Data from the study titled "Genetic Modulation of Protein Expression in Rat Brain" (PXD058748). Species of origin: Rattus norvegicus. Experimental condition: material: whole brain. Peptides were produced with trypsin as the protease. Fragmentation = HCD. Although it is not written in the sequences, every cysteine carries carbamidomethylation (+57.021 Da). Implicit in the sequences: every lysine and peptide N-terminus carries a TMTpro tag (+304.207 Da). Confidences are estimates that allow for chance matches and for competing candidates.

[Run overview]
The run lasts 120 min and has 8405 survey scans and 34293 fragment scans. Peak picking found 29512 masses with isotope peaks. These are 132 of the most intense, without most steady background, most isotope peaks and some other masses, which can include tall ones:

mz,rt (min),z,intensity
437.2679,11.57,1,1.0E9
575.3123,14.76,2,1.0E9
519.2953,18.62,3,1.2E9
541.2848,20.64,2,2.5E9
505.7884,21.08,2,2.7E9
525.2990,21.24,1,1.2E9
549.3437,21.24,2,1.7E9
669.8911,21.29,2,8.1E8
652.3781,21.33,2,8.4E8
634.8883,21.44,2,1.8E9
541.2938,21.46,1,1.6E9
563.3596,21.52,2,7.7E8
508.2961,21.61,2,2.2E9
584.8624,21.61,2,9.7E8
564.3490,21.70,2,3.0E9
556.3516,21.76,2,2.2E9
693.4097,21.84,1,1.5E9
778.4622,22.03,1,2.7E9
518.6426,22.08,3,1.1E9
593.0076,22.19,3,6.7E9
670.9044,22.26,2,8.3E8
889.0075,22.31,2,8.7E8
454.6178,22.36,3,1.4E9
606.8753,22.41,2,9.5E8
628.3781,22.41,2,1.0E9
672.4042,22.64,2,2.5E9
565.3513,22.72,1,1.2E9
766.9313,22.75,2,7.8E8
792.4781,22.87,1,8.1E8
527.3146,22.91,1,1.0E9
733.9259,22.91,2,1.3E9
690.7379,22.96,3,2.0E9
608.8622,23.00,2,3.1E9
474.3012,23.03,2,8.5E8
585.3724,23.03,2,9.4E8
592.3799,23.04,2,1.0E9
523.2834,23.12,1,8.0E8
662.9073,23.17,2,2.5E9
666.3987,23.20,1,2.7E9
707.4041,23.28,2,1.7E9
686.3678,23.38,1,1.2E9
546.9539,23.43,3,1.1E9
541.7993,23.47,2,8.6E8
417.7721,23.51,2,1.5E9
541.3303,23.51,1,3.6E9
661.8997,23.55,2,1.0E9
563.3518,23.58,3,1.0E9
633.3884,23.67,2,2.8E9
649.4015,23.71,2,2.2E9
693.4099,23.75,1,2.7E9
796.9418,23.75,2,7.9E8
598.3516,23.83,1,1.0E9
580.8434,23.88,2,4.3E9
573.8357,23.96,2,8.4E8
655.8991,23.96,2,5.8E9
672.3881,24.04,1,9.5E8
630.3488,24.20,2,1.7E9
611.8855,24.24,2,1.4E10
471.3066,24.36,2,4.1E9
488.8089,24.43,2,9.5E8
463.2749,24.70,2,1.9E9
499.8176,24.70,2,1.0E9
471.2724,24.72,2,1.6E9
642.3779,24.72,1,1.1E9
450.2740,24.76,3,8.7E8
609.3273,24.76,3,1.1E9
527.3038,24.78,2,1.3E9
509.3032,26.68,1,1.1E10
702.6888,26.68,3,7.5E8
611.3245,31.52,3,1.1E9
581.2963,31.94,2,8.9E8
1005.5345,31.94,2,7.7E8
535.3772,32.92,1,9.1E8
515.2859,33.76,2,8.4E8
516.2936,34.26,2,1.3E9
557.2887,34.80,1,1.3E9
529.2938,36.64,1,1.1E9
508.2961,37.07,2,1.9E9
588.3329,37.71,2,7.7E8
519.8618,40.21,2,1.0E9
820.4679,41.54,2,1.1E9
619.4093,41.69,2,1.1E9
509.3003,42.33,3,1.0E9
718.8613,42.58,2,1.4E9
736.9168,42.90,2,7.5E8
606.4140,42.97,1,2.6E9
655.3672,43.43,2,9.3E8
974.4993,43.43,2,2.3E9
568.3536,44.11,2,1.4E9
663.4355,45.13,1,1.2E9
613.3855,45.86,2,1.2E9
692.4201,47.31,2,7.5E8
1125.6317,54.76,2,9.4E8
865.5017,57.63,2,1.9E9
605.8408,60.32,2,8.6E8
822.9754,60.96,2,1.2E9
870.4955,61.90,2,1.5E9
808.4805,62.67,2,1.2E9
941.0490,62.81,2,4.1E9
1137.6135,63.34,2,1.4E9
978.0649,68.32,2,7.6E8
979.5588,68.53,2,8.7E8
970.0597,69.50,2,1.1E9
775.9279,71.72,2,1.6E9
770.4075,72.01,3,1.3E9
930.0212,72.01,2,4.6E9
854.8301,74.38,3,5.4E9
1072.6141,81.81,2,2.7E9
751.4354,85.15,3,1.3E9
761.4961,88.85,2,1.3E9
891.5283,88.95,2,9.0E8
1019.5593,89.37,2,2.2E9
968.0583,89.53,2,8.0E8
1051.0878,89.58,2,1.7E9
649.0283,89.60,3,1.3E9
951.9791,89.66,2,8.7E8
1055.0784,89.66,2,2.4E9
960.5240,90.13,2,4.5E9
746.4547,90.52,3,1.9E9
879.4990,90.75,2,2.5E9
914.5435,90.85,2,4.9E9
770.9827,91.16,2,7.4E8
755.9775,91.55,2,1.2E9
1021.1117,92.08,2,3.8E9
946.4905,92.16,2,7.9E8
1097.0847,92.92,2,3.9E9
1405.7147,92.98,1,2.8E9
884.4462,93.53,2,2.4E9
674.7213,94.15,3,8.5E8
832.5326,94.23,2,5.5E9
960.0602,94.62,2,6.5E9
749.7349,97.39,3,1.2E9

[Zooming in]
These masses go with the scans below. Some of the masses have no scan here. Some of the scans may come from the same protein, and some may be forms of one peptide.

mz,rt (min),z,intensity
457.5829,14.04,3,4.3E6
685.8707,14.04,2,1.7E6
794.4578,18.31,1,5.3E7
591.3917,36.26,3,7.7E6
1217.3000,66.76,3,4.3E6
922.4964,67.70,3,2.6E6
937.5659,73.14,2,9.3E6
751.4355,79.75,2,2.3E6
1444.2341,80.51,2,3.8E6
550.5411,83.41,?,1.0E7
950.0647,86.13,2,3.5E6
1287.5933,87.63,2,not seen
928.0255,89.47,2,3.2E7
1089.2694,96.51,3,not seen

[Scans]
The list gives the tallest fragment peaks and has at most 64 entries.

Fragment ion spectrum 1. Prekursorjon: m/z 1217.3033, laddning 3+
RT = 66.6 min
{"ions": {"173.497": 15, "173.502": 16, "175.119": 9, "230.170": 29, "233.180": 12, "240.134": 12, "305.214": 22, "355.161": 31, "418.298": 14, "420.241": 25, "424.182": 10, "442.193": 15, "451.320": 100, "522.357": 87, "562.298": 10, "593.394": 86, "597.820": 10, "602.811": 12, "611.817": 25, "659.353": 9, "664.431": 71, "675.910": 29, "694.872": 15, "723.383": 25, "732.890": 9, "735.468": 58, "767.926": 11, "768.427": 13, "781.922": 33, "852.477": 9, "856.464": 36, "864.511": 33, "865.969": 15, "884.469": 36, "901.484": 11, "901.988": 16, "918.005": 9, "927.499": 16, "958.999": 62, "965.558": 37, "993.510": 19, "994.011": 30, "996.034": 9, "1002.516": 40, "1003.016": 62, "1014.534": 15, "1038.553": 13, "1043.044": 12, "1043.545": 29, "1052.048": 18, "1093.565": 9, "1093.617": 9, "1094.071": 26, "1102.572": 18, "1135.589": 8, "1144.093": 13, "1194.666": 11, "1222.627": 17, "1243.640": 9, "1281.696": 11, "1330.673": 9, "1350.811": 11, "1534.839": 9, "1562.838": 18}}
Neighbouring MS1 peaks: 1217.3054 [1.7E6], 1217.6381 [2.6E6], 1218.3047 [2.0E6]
Assignments: y1 at 451.320 | y2 at 522.357 | y3 at 593.394 | y4 at 664.431 | y5 at 735.468 | y6 at 864.511 | y7 at 965.558 | y8 at 1093.617 | y9 at 1194.666 | y10 at 1281.696 | b1 at 420.241 | b5 at 884.469 | b9-CH4SO at 1222.627 | b13-CH4SO at 1562.838 | PAA internal at 240.134 | PAAD internal at 355.161 | PAADS internal at 442.193 | intact tag at 305.214
What it could be:
1. DSLYTSM(ox)PALAGVPAADSVTTSTQTEAAAAK (very likely, 90%)
Protein: Adhesion G protein-coupled receptor L3 (Adgrl3, Q9Z173)
Probably co-isolated: KLELEEPDSANSSFYSTQSAPASQANLR, 3+, precursor 1216.96. Ions: y1 at 175.119 | y8 at 856.464 | y9 at 927.499 | y10 at 1014.534 | y12 at 1243.640 | y13 at 1330.673 | b6 at 1350.811

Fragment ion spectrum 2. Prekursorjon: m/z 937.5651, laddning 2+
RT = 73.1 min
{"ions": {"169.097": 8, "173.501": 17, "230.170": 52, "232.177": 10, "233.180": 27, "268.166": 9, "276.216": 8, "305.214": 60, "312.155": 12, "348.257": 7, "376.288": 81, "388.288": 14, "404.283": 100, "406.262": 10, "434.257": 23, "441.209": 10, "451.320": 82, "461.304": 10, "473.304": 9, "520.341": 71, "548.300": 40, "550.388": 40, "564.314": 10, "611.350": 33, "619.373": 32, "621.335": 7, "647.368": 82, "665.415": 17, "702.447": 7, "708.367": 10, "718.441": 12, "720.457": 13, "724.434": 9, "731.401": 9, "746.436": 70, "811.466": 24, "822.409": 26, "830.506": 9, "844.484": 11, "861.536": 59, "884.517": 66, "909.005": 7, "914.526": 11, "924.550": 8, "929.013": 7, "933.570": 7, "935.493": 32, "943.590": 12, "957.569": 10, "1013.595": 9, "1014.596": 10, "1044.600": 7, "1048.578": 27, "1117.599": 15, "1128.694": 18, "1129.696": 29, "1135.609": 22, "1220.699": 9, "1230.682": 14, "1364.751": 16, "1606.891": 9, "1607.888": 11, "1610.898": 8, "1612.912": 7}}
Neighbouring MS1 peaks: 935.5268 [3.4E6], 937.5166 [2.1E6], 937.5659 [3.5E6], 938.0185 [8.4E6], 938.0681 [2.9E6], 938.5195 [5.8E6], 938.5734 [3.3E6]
Assignments: y1 at 451.320 | y2 at 550.388 | y3 at 665.415 | y5 at 861.536 | y8 at 1128.694 | b1 at 434.257 | b2 at 548.300 | b3 at 647.368 | b4 at 746.436 | b6 at 914.526 | b7 at 1013.595 | a1 at 406.262 | a3 at 619.373 | a4 at 718.441 | VPA internal at 268.166 | PVD internal at 312.155 | intact tag at 305.214 | b7+i at 1014.596
What it could be:
1. ENVVPAVPVDVK (near certain, 99%)
Protein: Phosphatidylinositol-3,5-bisphosphate 3-phosphatase MTMR3 (Mtmr3, Q5PQT2)

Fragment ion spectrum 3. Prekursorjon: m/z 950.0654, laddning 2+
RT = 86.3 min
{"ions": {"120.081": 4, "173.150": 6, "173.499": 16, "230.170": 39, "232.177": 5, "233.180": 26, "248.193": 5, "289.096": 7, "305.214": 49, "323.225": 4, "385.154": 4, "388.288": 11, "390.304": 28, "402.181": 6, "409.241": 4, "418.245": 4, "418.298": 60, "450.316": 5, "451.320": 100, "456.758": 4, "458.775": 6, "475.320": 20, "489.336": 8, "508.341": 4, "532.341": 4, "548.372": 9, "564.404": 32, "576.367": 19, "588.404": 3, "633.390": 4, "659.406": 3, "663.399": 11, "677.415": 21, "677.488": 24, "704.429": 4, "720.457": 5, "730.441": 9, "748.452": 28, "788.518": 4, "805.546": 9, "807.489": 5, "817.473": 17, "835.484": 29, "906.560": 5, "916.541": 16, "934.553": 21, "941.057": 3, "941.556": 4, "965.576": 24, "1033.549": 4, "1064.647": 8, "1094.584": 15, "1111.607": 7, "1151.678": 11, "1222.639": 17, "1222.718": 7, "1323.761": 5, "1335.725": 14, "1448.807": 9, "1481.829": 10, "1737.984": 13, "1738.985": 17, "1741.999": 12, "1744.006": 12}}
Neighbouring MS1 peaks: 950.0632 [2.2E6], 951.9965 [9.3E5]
Assignments: y1 at 451.320 | y2 at 564.404 | y3 at 677.488 | y4 at 805.546 | y5 at 965.576 | y6 at 1064.647 | y7 at 1151.678 | y8 at 1222.718 | y9 at 1323.761 | y11 at 1481.829 | b1 at 418.298 | b2 at 475.320 | b3 at 576.367 | b4 at 677.415 | b5 at 748.452 | b6 at 835.484 | b7 at 934.553 | b8 at 1094.584 | b9 at 1222.639 | b10 at 1335.725 | b11 at 1448.807 | y4-NH3 at 788.518 | b4-H2O at 659.406 | b5-H2O at 730.441 | b6-H2O at 817.473 | b7-H2O at 916.541 | a1 at 390.304 | a3 at 548.372 | a5 at 720.457 | a6 at 807.489 | a7 at 906.560 | p-H2O^2 at 941.057 | p-NH3^2 at 941.556 | CQ internal at 289.096 | CQL internal at 402.181 | intact tag at 305.214
What it could be:
1. LGTTASVCQLLK (near certain, 99%)
Protein: EMAP like 2 (Eml2, A0A8L2QPN8)

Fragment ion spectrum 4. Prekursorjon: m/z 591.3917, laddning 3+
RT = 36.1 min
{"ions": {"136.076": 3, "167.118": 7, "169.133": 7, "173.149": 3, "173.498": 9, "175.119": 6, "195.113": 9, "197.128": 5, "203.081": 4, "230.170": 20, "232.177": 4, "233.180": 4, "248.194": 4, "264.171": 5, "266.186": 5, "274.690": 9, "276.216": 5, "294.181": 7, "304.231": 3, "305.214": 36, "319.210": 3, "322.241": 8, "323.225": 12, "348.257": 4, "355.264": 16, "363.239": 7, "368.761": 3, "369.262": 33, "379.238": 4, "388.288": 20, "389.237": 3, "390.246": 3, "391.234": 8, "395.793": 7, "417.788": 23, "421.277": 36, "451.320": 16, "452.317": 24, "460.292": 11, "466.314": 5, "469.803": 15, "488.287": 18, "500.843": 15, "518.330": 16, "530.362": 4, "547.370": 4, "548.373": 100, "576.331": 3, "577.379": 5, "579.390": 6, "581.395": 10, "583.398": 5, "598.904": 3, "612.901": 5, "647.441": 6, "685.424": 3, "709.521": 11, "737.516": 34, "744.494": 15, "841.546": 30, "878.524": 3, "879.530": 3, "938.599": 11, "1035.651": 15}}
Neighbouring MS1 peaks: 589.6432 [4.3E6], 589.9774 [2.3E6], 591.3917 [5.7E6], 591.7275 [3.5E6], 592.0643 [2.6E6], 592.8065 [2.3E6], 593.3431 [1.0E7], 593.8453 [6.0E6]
Assignments: y1 at 451.320 | y2 at 548.373 | y2^2 at 274.690 | y3 at 647.441 | y4 at 744.494 | y5 at 841.546 | y5^2 at 421.277 | y6 at 938.599 | y6^2 at 469.803 | y7 at 1035.651 | y7^2 at 518.330 | b1 at 737.516 | b1^2 at 369.262 | b2^2 at 417.788 | b3^2 at 466.314 | b6^2 at 612.901 | y2-H2O at 530.362 | a1 at 709.521 | PP-CO internal at 167.118 | PV-CO internal at 169.133 | PP internal at 195.113 | PV internal at 197.128 | PPV internal at 294.181 | PPPV internal at 391.234 | PPPPV internal at 488.287 | intact tag at 305.214
What it could be:
1. KPPPPVPK (near certain, 99%)
Protein: Disks large-associated protein 4 (Dlgap4, P97839)

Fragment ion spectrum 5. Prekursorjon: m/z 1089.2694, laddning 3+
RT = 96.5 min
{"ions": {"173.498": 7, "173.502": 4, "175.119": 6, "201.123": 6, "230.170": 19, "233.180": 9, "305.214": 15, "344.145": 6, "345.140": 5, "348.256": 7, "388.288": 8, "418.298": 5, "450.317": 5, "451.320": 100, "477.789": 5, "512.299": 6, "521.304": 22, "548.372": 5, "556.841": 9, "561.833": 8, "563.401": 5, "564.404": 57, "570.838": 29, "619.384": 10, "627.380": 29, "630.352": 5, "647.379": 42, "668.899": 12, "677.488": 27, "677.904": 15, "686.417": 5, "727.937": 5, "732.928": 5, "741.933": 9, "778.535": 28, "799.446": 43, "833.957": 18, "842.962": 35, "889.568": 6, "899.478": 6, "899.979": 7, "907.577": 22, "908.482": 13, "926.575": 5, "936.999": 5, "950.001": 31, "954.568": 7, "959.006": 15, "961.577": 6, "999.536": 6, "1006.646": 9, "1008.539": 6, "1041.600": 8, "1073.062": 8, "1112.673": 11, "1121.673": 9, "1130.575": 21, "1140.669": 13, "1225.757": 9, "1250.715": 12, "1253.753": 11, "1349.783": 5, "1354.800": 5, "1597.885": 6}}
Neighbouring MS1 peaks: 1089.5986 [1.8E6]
Assignments: y1 at 451.320 | y2 at 564.404 | y3 at 677.488 | y4 at 778.535 | y5 at 907.577 | y6 at 1006.646 | y7 at 1121.673 | y8 at 1250.715 | y9 at 1349.783 | b3 at 647.379 | b6 at 954.568 | b6^2 at 477.789 | b7 at 1041.600 | b7^2 at 521.304 | b8 at 1140.669 | b8^2 at 570.838 | b9 at 1253.753 | b9^2 at 627.380 | b10 at 1354.800 | b10^2 at 677.904 | b11^2 at 741.933 | b12 at 1597.885 | b12^2 at 799.446 | b13^2 at 842.962 | b14^2 at 908.482 | b15^2 at 959.006 | b16^2 at 1008.539 | b17^2 at 1073.062 | b18^2 at 1130.575 | y5-H2O at 889.568 | b3-NH3 at 630.352 | b7-H2O^2 at 512.299 | b8-H2O^2 at 561.833 | b10-H2O^2 at 668.899 | b11-H2O^2 at 732.928 | b13-H2O^2 at 833.957 | b14-H2O^2 at 899.478 | b15-H2O^2 at 950.001 | b16-H2O^2 at 999.536 | a3 at 619.384 | a6 at 926.575 | a8 at 1112.673 | a9 at 1225.757 | LS internal at 201.123 | VED internal at 344.145 | TQD internal at 345.140 | intact tag at 305.214 | b14-H2O^2+i at 899.979
What it could be:
1. RGEPPLSVLTQDSMTVEDVETLIK (near certain, 99%)
Protein: H(+)/Cl(-) exchange transporter 4 (Clcn4, P51794)

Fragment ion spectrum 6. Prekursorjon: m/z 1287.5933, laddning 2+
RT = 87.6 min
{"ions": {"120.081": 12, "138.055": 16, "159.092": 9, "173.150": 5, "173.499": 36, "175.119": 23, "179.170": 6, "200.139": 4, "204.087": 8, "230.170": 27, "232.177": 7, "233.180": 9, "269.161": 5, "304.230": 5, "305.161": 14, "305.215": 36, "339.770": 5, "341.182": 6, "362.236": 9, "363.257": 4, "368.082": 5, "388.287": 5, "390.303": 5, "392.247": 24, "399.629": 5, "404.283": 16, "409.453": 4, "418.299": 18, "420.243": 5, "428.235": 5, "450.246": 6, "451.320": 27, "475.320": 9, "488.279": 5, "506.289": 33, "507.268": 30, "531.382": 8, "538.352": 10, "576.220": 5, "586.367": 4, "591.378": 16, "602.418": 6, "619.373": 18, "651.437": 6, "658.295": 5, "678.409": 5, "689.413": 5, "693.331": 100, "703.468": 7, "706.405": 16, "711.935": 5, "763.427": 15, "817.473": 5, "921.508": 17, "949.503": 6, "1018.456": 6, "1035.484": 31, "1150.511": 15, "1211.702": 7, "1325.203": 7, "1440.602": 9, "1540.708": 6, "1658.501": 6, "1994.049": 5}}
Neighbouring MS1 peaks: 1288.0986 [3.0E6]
Assignments: y1 at 175.119 | y4 at 450.246 | y5 at 507.268 | y7 at 693.331 | y10 at 1035.484 | y11 at 1150.511 | b1 at 392.247 | b2 at 506.289 | b3 at 619.373 | b4 at 706.405 | b5 at 763.427 | b6 at 949.503 | y2-NH3 at 305.161 | y10-NH3 at 1018.456 | b2-H2O at 488.279 | a3 at 591.378 | a4 at 678.409 | a6 at 921.508 | immonium F at 120.081 | immonium W at 159.092 | intact tag at 305.215
What it could be:
1. SNISGWWSSDDNLDGEGGAFR (near certain, 99%)
Protein: Disks large-associated protein 4 (Dlgap4, P97839)

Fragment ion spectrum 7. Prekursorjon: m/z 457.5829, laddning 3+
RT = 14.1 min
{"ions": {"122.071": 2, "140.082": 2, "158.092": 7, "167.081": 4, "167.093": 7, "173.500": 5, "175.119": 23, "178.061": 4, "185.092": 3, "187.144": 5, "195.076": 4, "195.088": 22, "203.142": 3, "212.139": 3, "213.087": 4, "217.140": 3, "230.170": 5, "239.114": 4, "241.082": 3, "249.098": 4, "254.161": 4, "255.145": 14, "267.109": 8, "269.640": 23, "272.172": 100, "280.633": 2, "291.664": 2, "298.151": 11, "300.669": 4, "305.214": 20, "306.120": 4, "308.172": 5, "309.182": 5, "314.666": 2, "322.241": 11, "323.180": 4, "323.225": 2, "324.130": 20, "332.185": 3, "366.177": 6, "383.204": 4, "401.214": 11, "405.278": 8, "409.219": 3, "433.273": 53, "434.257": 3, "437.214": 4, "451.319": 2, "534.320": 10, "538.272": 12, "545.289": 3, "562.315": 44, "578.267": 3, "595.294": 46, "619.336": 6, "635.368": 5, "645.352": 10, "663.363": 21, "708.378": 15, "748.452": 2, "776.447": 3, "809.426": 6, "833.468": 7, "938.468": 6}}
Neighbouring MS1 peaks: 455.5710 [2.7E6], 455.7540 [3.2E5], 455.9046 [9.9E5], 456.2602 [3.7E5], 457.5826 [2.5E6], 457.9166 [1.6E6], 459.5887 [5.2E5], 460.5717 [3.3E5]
Assignments: y1 at 175.119 | y2 at 272.172 | y3 at 401.214 | y4 at 538.272 | y4^2 at 269.640 | y5 at 595.294 | y5^2 at 298.151 | y6 at 708.378 | y7 at 809.426 | y8 at 938.468 | b1 at 433.273 | b2 at 562.315 | b3 at 663.363 | b4 at 776.447 | b5 at 833.468 | y1-NH3 at 158.092 | y2-H2O at 254.161 | y2-NH3 at 255.145 | y3-H2O at 383.204 | y5-NH3 at 578.267 | b2-NH3 at 545.289 | b3-H2O at 645.352 | a1 at 405.278 | a2 at 534.320 | a3 at 635.368 | a4 at 748.452 | GH-CO internal at 167.093 | GH internal at 195.088 | HE-CO internal at 239.114 | HE-H2O internal at 249.098 | HE internal at 267.109 | GHE-H2O internal at 306.120 | LGH internal at 308.172 | GHE internal at 324.130 | TLGH internal at 409.219 | LGHE internal at 437.214 | intact tag at 305.214
What it could be:
1. QETLGHEPR (near certain, 99%)
Protein: RNA-binding protein 45 (Rbm45, Q8CFD1)

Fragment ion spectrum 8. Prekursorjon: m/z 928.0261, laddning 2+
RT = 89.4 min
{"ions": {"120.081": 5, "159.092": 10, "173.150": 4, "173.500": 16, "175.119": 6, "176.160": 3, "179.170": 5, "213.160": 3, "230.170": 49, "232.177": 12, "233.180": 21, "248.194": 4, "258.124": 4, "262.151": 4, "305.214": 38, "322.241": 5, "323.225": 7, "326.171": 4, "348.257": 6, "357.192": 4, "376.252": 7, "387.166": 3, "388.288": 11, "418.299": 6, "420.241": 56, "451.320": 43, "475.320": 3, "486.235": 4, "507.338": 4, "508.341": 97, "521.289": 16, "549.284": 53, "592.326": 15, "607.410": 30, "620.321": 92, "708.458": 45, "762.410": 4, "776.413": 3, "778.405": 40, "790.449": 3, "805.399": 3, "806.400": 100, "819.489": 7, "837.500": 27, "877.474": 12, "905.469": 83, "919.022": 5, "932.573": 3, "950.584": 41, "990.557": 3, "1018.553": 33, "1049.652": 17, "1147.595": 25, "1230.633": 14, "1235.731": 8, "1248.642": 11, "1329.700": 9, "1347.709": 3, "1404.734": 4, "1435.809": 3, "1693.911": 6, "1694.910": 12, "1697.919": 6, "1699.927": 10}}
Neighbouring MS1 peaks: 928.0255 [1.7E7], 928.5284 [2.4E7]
Assignments: y1 at 451.320 | y2 at 508.341 | y3 at 607.410 | y4 at 708.458 | y5 at 837.500 | y6 at 950.584 | y7 at 1049.652 | y8 at 1235.731 | y10 at 1435.809 | b1 at 420.241 | b2 at 549.284 | b3 at 620.321 | b4 at 806.400 | b5 at 905.469 | b6 at 1018.553 | b7 at 1147.595 | b8 at 1248.642 | b9 at 1347.709 | b10 at 1404.734 | y5-H2O at 819.489 | y6-H2O at 932.573 | b8-H2O at 1230.633 | b9-H2O at 1329.700 | a2 at 521.289 | a3 at 592.326 | a4 at 778.405 | a5 at 877.474 | a6 at 990.557 | p-H2O^2 at 919.022 | VL internal at 213.160 | AW internal at 258.124 | AWV internal at 357.192 | EAW internal at 387.166 | EAWV internal at 486.235 | immonium W at 159.092 | intact tag at 305.214
What it could be:
1. DEAWVLETVGK (near certain, 99%)
Protein: Secernin-1 (Scrn1, Q6AY84)

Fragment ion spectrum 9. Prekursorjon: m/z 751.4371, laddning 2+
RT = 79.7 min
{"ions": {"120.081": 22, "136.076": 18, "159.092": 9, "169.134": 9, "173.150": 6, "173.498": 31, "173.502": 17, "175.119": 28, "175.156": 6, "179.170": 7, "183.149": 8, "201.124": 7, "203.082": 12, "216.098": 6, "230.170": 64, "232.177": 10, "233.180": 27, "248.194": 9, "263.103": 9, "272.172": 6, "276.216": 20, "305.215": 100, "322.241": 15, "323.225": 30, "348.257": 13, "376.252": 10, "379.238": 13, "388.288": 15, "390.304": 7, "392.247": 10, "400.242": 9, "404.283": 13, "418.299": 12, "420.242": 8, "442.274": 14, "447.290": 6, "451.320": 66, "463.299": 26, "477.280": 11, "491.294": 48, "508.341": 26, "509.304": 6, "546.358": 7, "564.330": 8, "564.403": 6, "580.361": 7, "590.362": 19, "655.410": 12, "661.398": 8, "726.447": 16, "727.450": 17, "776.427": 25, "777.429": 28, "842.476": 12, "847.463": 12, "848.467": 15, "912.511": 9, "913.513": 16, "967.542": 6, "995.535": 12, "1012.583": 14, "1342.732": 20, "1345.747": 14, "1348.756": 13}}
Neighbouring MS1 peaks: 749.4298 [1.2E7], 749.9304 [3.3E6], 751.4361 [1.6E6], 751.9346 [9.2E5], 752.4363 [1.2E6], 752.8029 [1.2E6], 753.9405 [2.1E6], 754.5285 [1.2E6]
Assignments: y1 at 451.320 | y2 at 508.341 | y3 at 655.410 | y4 at 726.447 | y6 at 912.511 | b1 at 491.294 | b2 at 590.362 | b3 at 661.398 | b4 at 776.427 | b5 at 847.463 | a1 at 463.299 | immonium F at 120.081 | immonium W at 159.092 | intact tag at 305.215
What it could be:
1. WVADAFGK (near certain, 99%)
Protein: H(+)/Cl(-) exchange transporter 4 (Clcn4, P51794)

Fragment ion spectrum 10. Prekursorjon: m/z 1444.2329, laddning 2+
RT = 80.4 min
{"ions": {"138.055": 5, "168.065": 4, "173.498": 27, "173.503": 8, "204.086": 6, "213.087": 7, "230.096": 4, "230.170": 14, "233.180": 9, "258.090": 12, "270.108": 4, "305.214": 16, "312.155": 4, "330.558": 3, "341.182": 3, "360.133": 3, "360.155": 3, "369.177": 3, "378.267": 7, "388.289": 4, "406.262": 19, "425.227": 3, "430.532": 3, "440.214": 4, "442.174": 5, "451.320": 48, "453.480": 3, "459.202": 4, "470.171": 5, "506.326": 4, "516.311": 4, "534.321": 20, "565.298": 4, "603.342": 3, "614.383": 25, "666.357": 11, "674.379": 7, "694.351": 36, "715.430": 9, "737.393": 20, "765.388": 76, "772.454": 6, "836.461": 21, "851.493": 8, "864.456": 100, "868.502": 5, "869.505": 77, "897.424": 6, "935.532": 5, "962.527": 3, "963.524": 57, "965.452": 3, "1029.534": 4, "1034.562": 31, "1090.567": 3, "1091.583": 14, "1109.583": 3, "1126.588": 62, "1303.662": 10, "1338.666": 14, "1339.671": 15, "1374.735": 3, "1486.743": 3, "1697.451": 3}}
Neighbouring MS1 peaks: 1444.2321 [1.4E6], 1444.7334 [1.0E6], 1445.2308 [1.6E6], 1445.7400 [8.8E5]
Assignments: y1 at 451.320 | y2 at 614.383 | y3 at 715.430 | y4 at 772.454 | y5 at 869.505 | y6 at 1029.534 | y7 at 1126.588 | y9 at 1338.666 | b1 at 406.262 | b2 at 534.321 | b3 at 694.351 | b4 at 765.388 | b5 at 864.456 | b6 at 963.524 | b7 at 1034.562 | b8 at 1091.583 | b10 at 1303.662 | y5-H2O at 851.493 | b2-H2O at 516.311 | a1 at 378.267 | a2 at 506.326 | a3 at 666.357 | a4 at 737.393 | a5 at 836.461 | a6 at 935.532 | PD internal at 213.087 | PC-CO internal at 230.096 | PC internal at 258.090 | GPD internal at 270.108 | PDV internal at 312.155 | QCA internal at 360.133 | FPD internal at 360.155 | GPDV internal at 369.177 | QCAV internal at 459.202 | PDPC internal at 470.171 | intact tag at 305.214 | y9+i at 1339.671
What it could be:
1. TQCAVVAGPDVFPDPCPGTYK (near certain, 99%)
Protein: Adhesion G protein-coupled receptor L3 (Adgrl3, Q9Z173)

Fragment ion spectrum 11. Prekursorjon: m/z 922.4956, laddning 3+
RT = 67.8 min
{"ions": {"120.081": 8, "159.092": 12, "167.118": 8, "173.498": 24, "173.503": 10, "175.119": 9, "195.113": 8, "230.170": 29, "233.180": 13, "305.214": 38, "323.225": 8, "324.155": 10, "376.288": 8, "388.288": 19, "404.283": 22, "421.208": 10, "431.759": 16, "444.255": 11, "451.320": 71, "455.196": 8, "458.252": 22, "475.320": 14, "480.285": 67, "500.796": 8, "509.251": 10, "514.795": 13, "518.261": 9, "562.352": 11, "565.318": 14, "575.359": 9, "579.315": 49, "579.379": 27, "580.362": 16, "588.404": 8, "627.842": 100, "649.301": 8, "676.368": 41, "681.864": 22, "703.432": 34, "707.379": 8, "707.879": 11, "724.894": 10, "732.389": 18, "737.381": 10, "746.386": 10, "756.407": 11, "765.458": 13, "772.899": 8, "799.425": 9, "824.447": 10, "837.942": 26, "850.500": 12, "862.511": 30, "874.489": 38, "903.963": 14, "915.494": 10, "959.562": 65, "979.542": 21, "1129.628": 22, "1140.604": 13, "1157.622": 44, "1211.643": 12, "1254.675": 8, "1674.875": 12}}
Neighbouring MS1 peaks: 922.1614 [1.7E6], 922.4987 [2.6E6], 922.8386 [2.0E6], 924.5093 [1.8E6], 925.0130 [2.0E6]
Assignments: y1 at 451.320 | y2 at 579.379 | y3 at 765.458 | y4 at 862.511 | y4^2 at 431.759 | y5 at 959.562 | y5^2 at 480.285 | y9^2 at 707.379 | b3 at 575.359 | b6 at 915.494 | b6^2 at 458.252 | b7^2 at 514.795 | b8 at 1157.622 | b8^2 at 579.315 | b9 at 1254.675 | b9^2 at 627.842 | b10^2 at 676.368 | b11^2 at 724.894 | b13 at 1674.875 | b13^2 at 837.942 | y2-NH3 at 562.352 | b8-NH3 at 1140.604 | a8 at 1129.628 | PP-CO internal at 167.118 | PP internal at 195.113 | EPP internal at 324.155 | EPPP internal at 421.208 | PPEM internal at 455.196 | PPWQ internal at 509.251 | PPPPE internal at 518.261 | PPPPEM internal at 649.301 | immonium W at 159.092 | intact tag at 305.214 | y9^2+i at 707.879
What it could be:
1. GGRPNEIEPPPPEMPPWQK isolated at M+1 (very likely, 90%)
Protein: Protein FAM98A (Fam98a, Q5FWT1)

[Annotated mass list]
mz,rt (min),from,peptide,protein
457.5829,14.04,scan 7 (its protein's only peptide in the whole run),QETLGHEPR,Rbm45 (rests on one peptide)
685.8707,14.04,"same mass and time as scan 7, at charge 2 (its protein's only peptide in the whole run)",QETLGHEPR,Rbm45 (rests on one peptide)
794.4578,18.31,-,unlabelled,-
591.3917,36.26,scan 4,KPPPPVPK,Dlgap4
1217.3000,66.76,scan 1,DSLYTSM(ox)PALAGVPAADSVTTSTQTEAAAAK,Adgrl3
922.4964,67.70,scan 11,GGRPNEIEPPPPEMPPWQK isolated at M+1,Fam98a
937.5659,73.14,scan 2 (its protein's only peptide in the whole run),ENVVPAVPVDVK,Mtmr3 (rests on one peptide)
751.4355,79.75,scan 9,WVADAFGK,Clcn4
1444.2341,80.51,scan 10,TQCAVVAGPDVFPDPCPGTYK,Adgrl3
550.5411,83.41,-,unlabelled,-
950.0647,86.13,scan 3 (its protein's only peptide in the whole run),LGTTASVCQLLK,Eml2 (rests on one peptide)
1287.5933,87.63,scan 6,SNISGWWSSDDNLDGEGGAFR,Dlgap4
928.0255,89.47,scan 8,DEAWVLETVGK,Scrn1
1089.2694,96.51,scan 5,RGEPPLSVLTQDSMTVEDVETLIK,Clcn4

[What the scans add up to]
- Scans 1 and 10: 2 peptides of Adhesion G protein-coupled receptor L3 (Adgrl3, Q9Z173). These scans cover residues 163-183 and 1457-1487 of its 1550 residues.
- Scans 4 and 6: 2 peptides of Disks large-associated protein 4 (Dlgap4, P97839). These scans cover residues 199-219 and 924-931 of its 992 residues.
- Scans 5 and 9: 2 peptides of H(+)/Cl(-) exchange transporter 4 (Clcn4, P51794). These scans cover residues 548-555 and 591-614 of its 747 residues.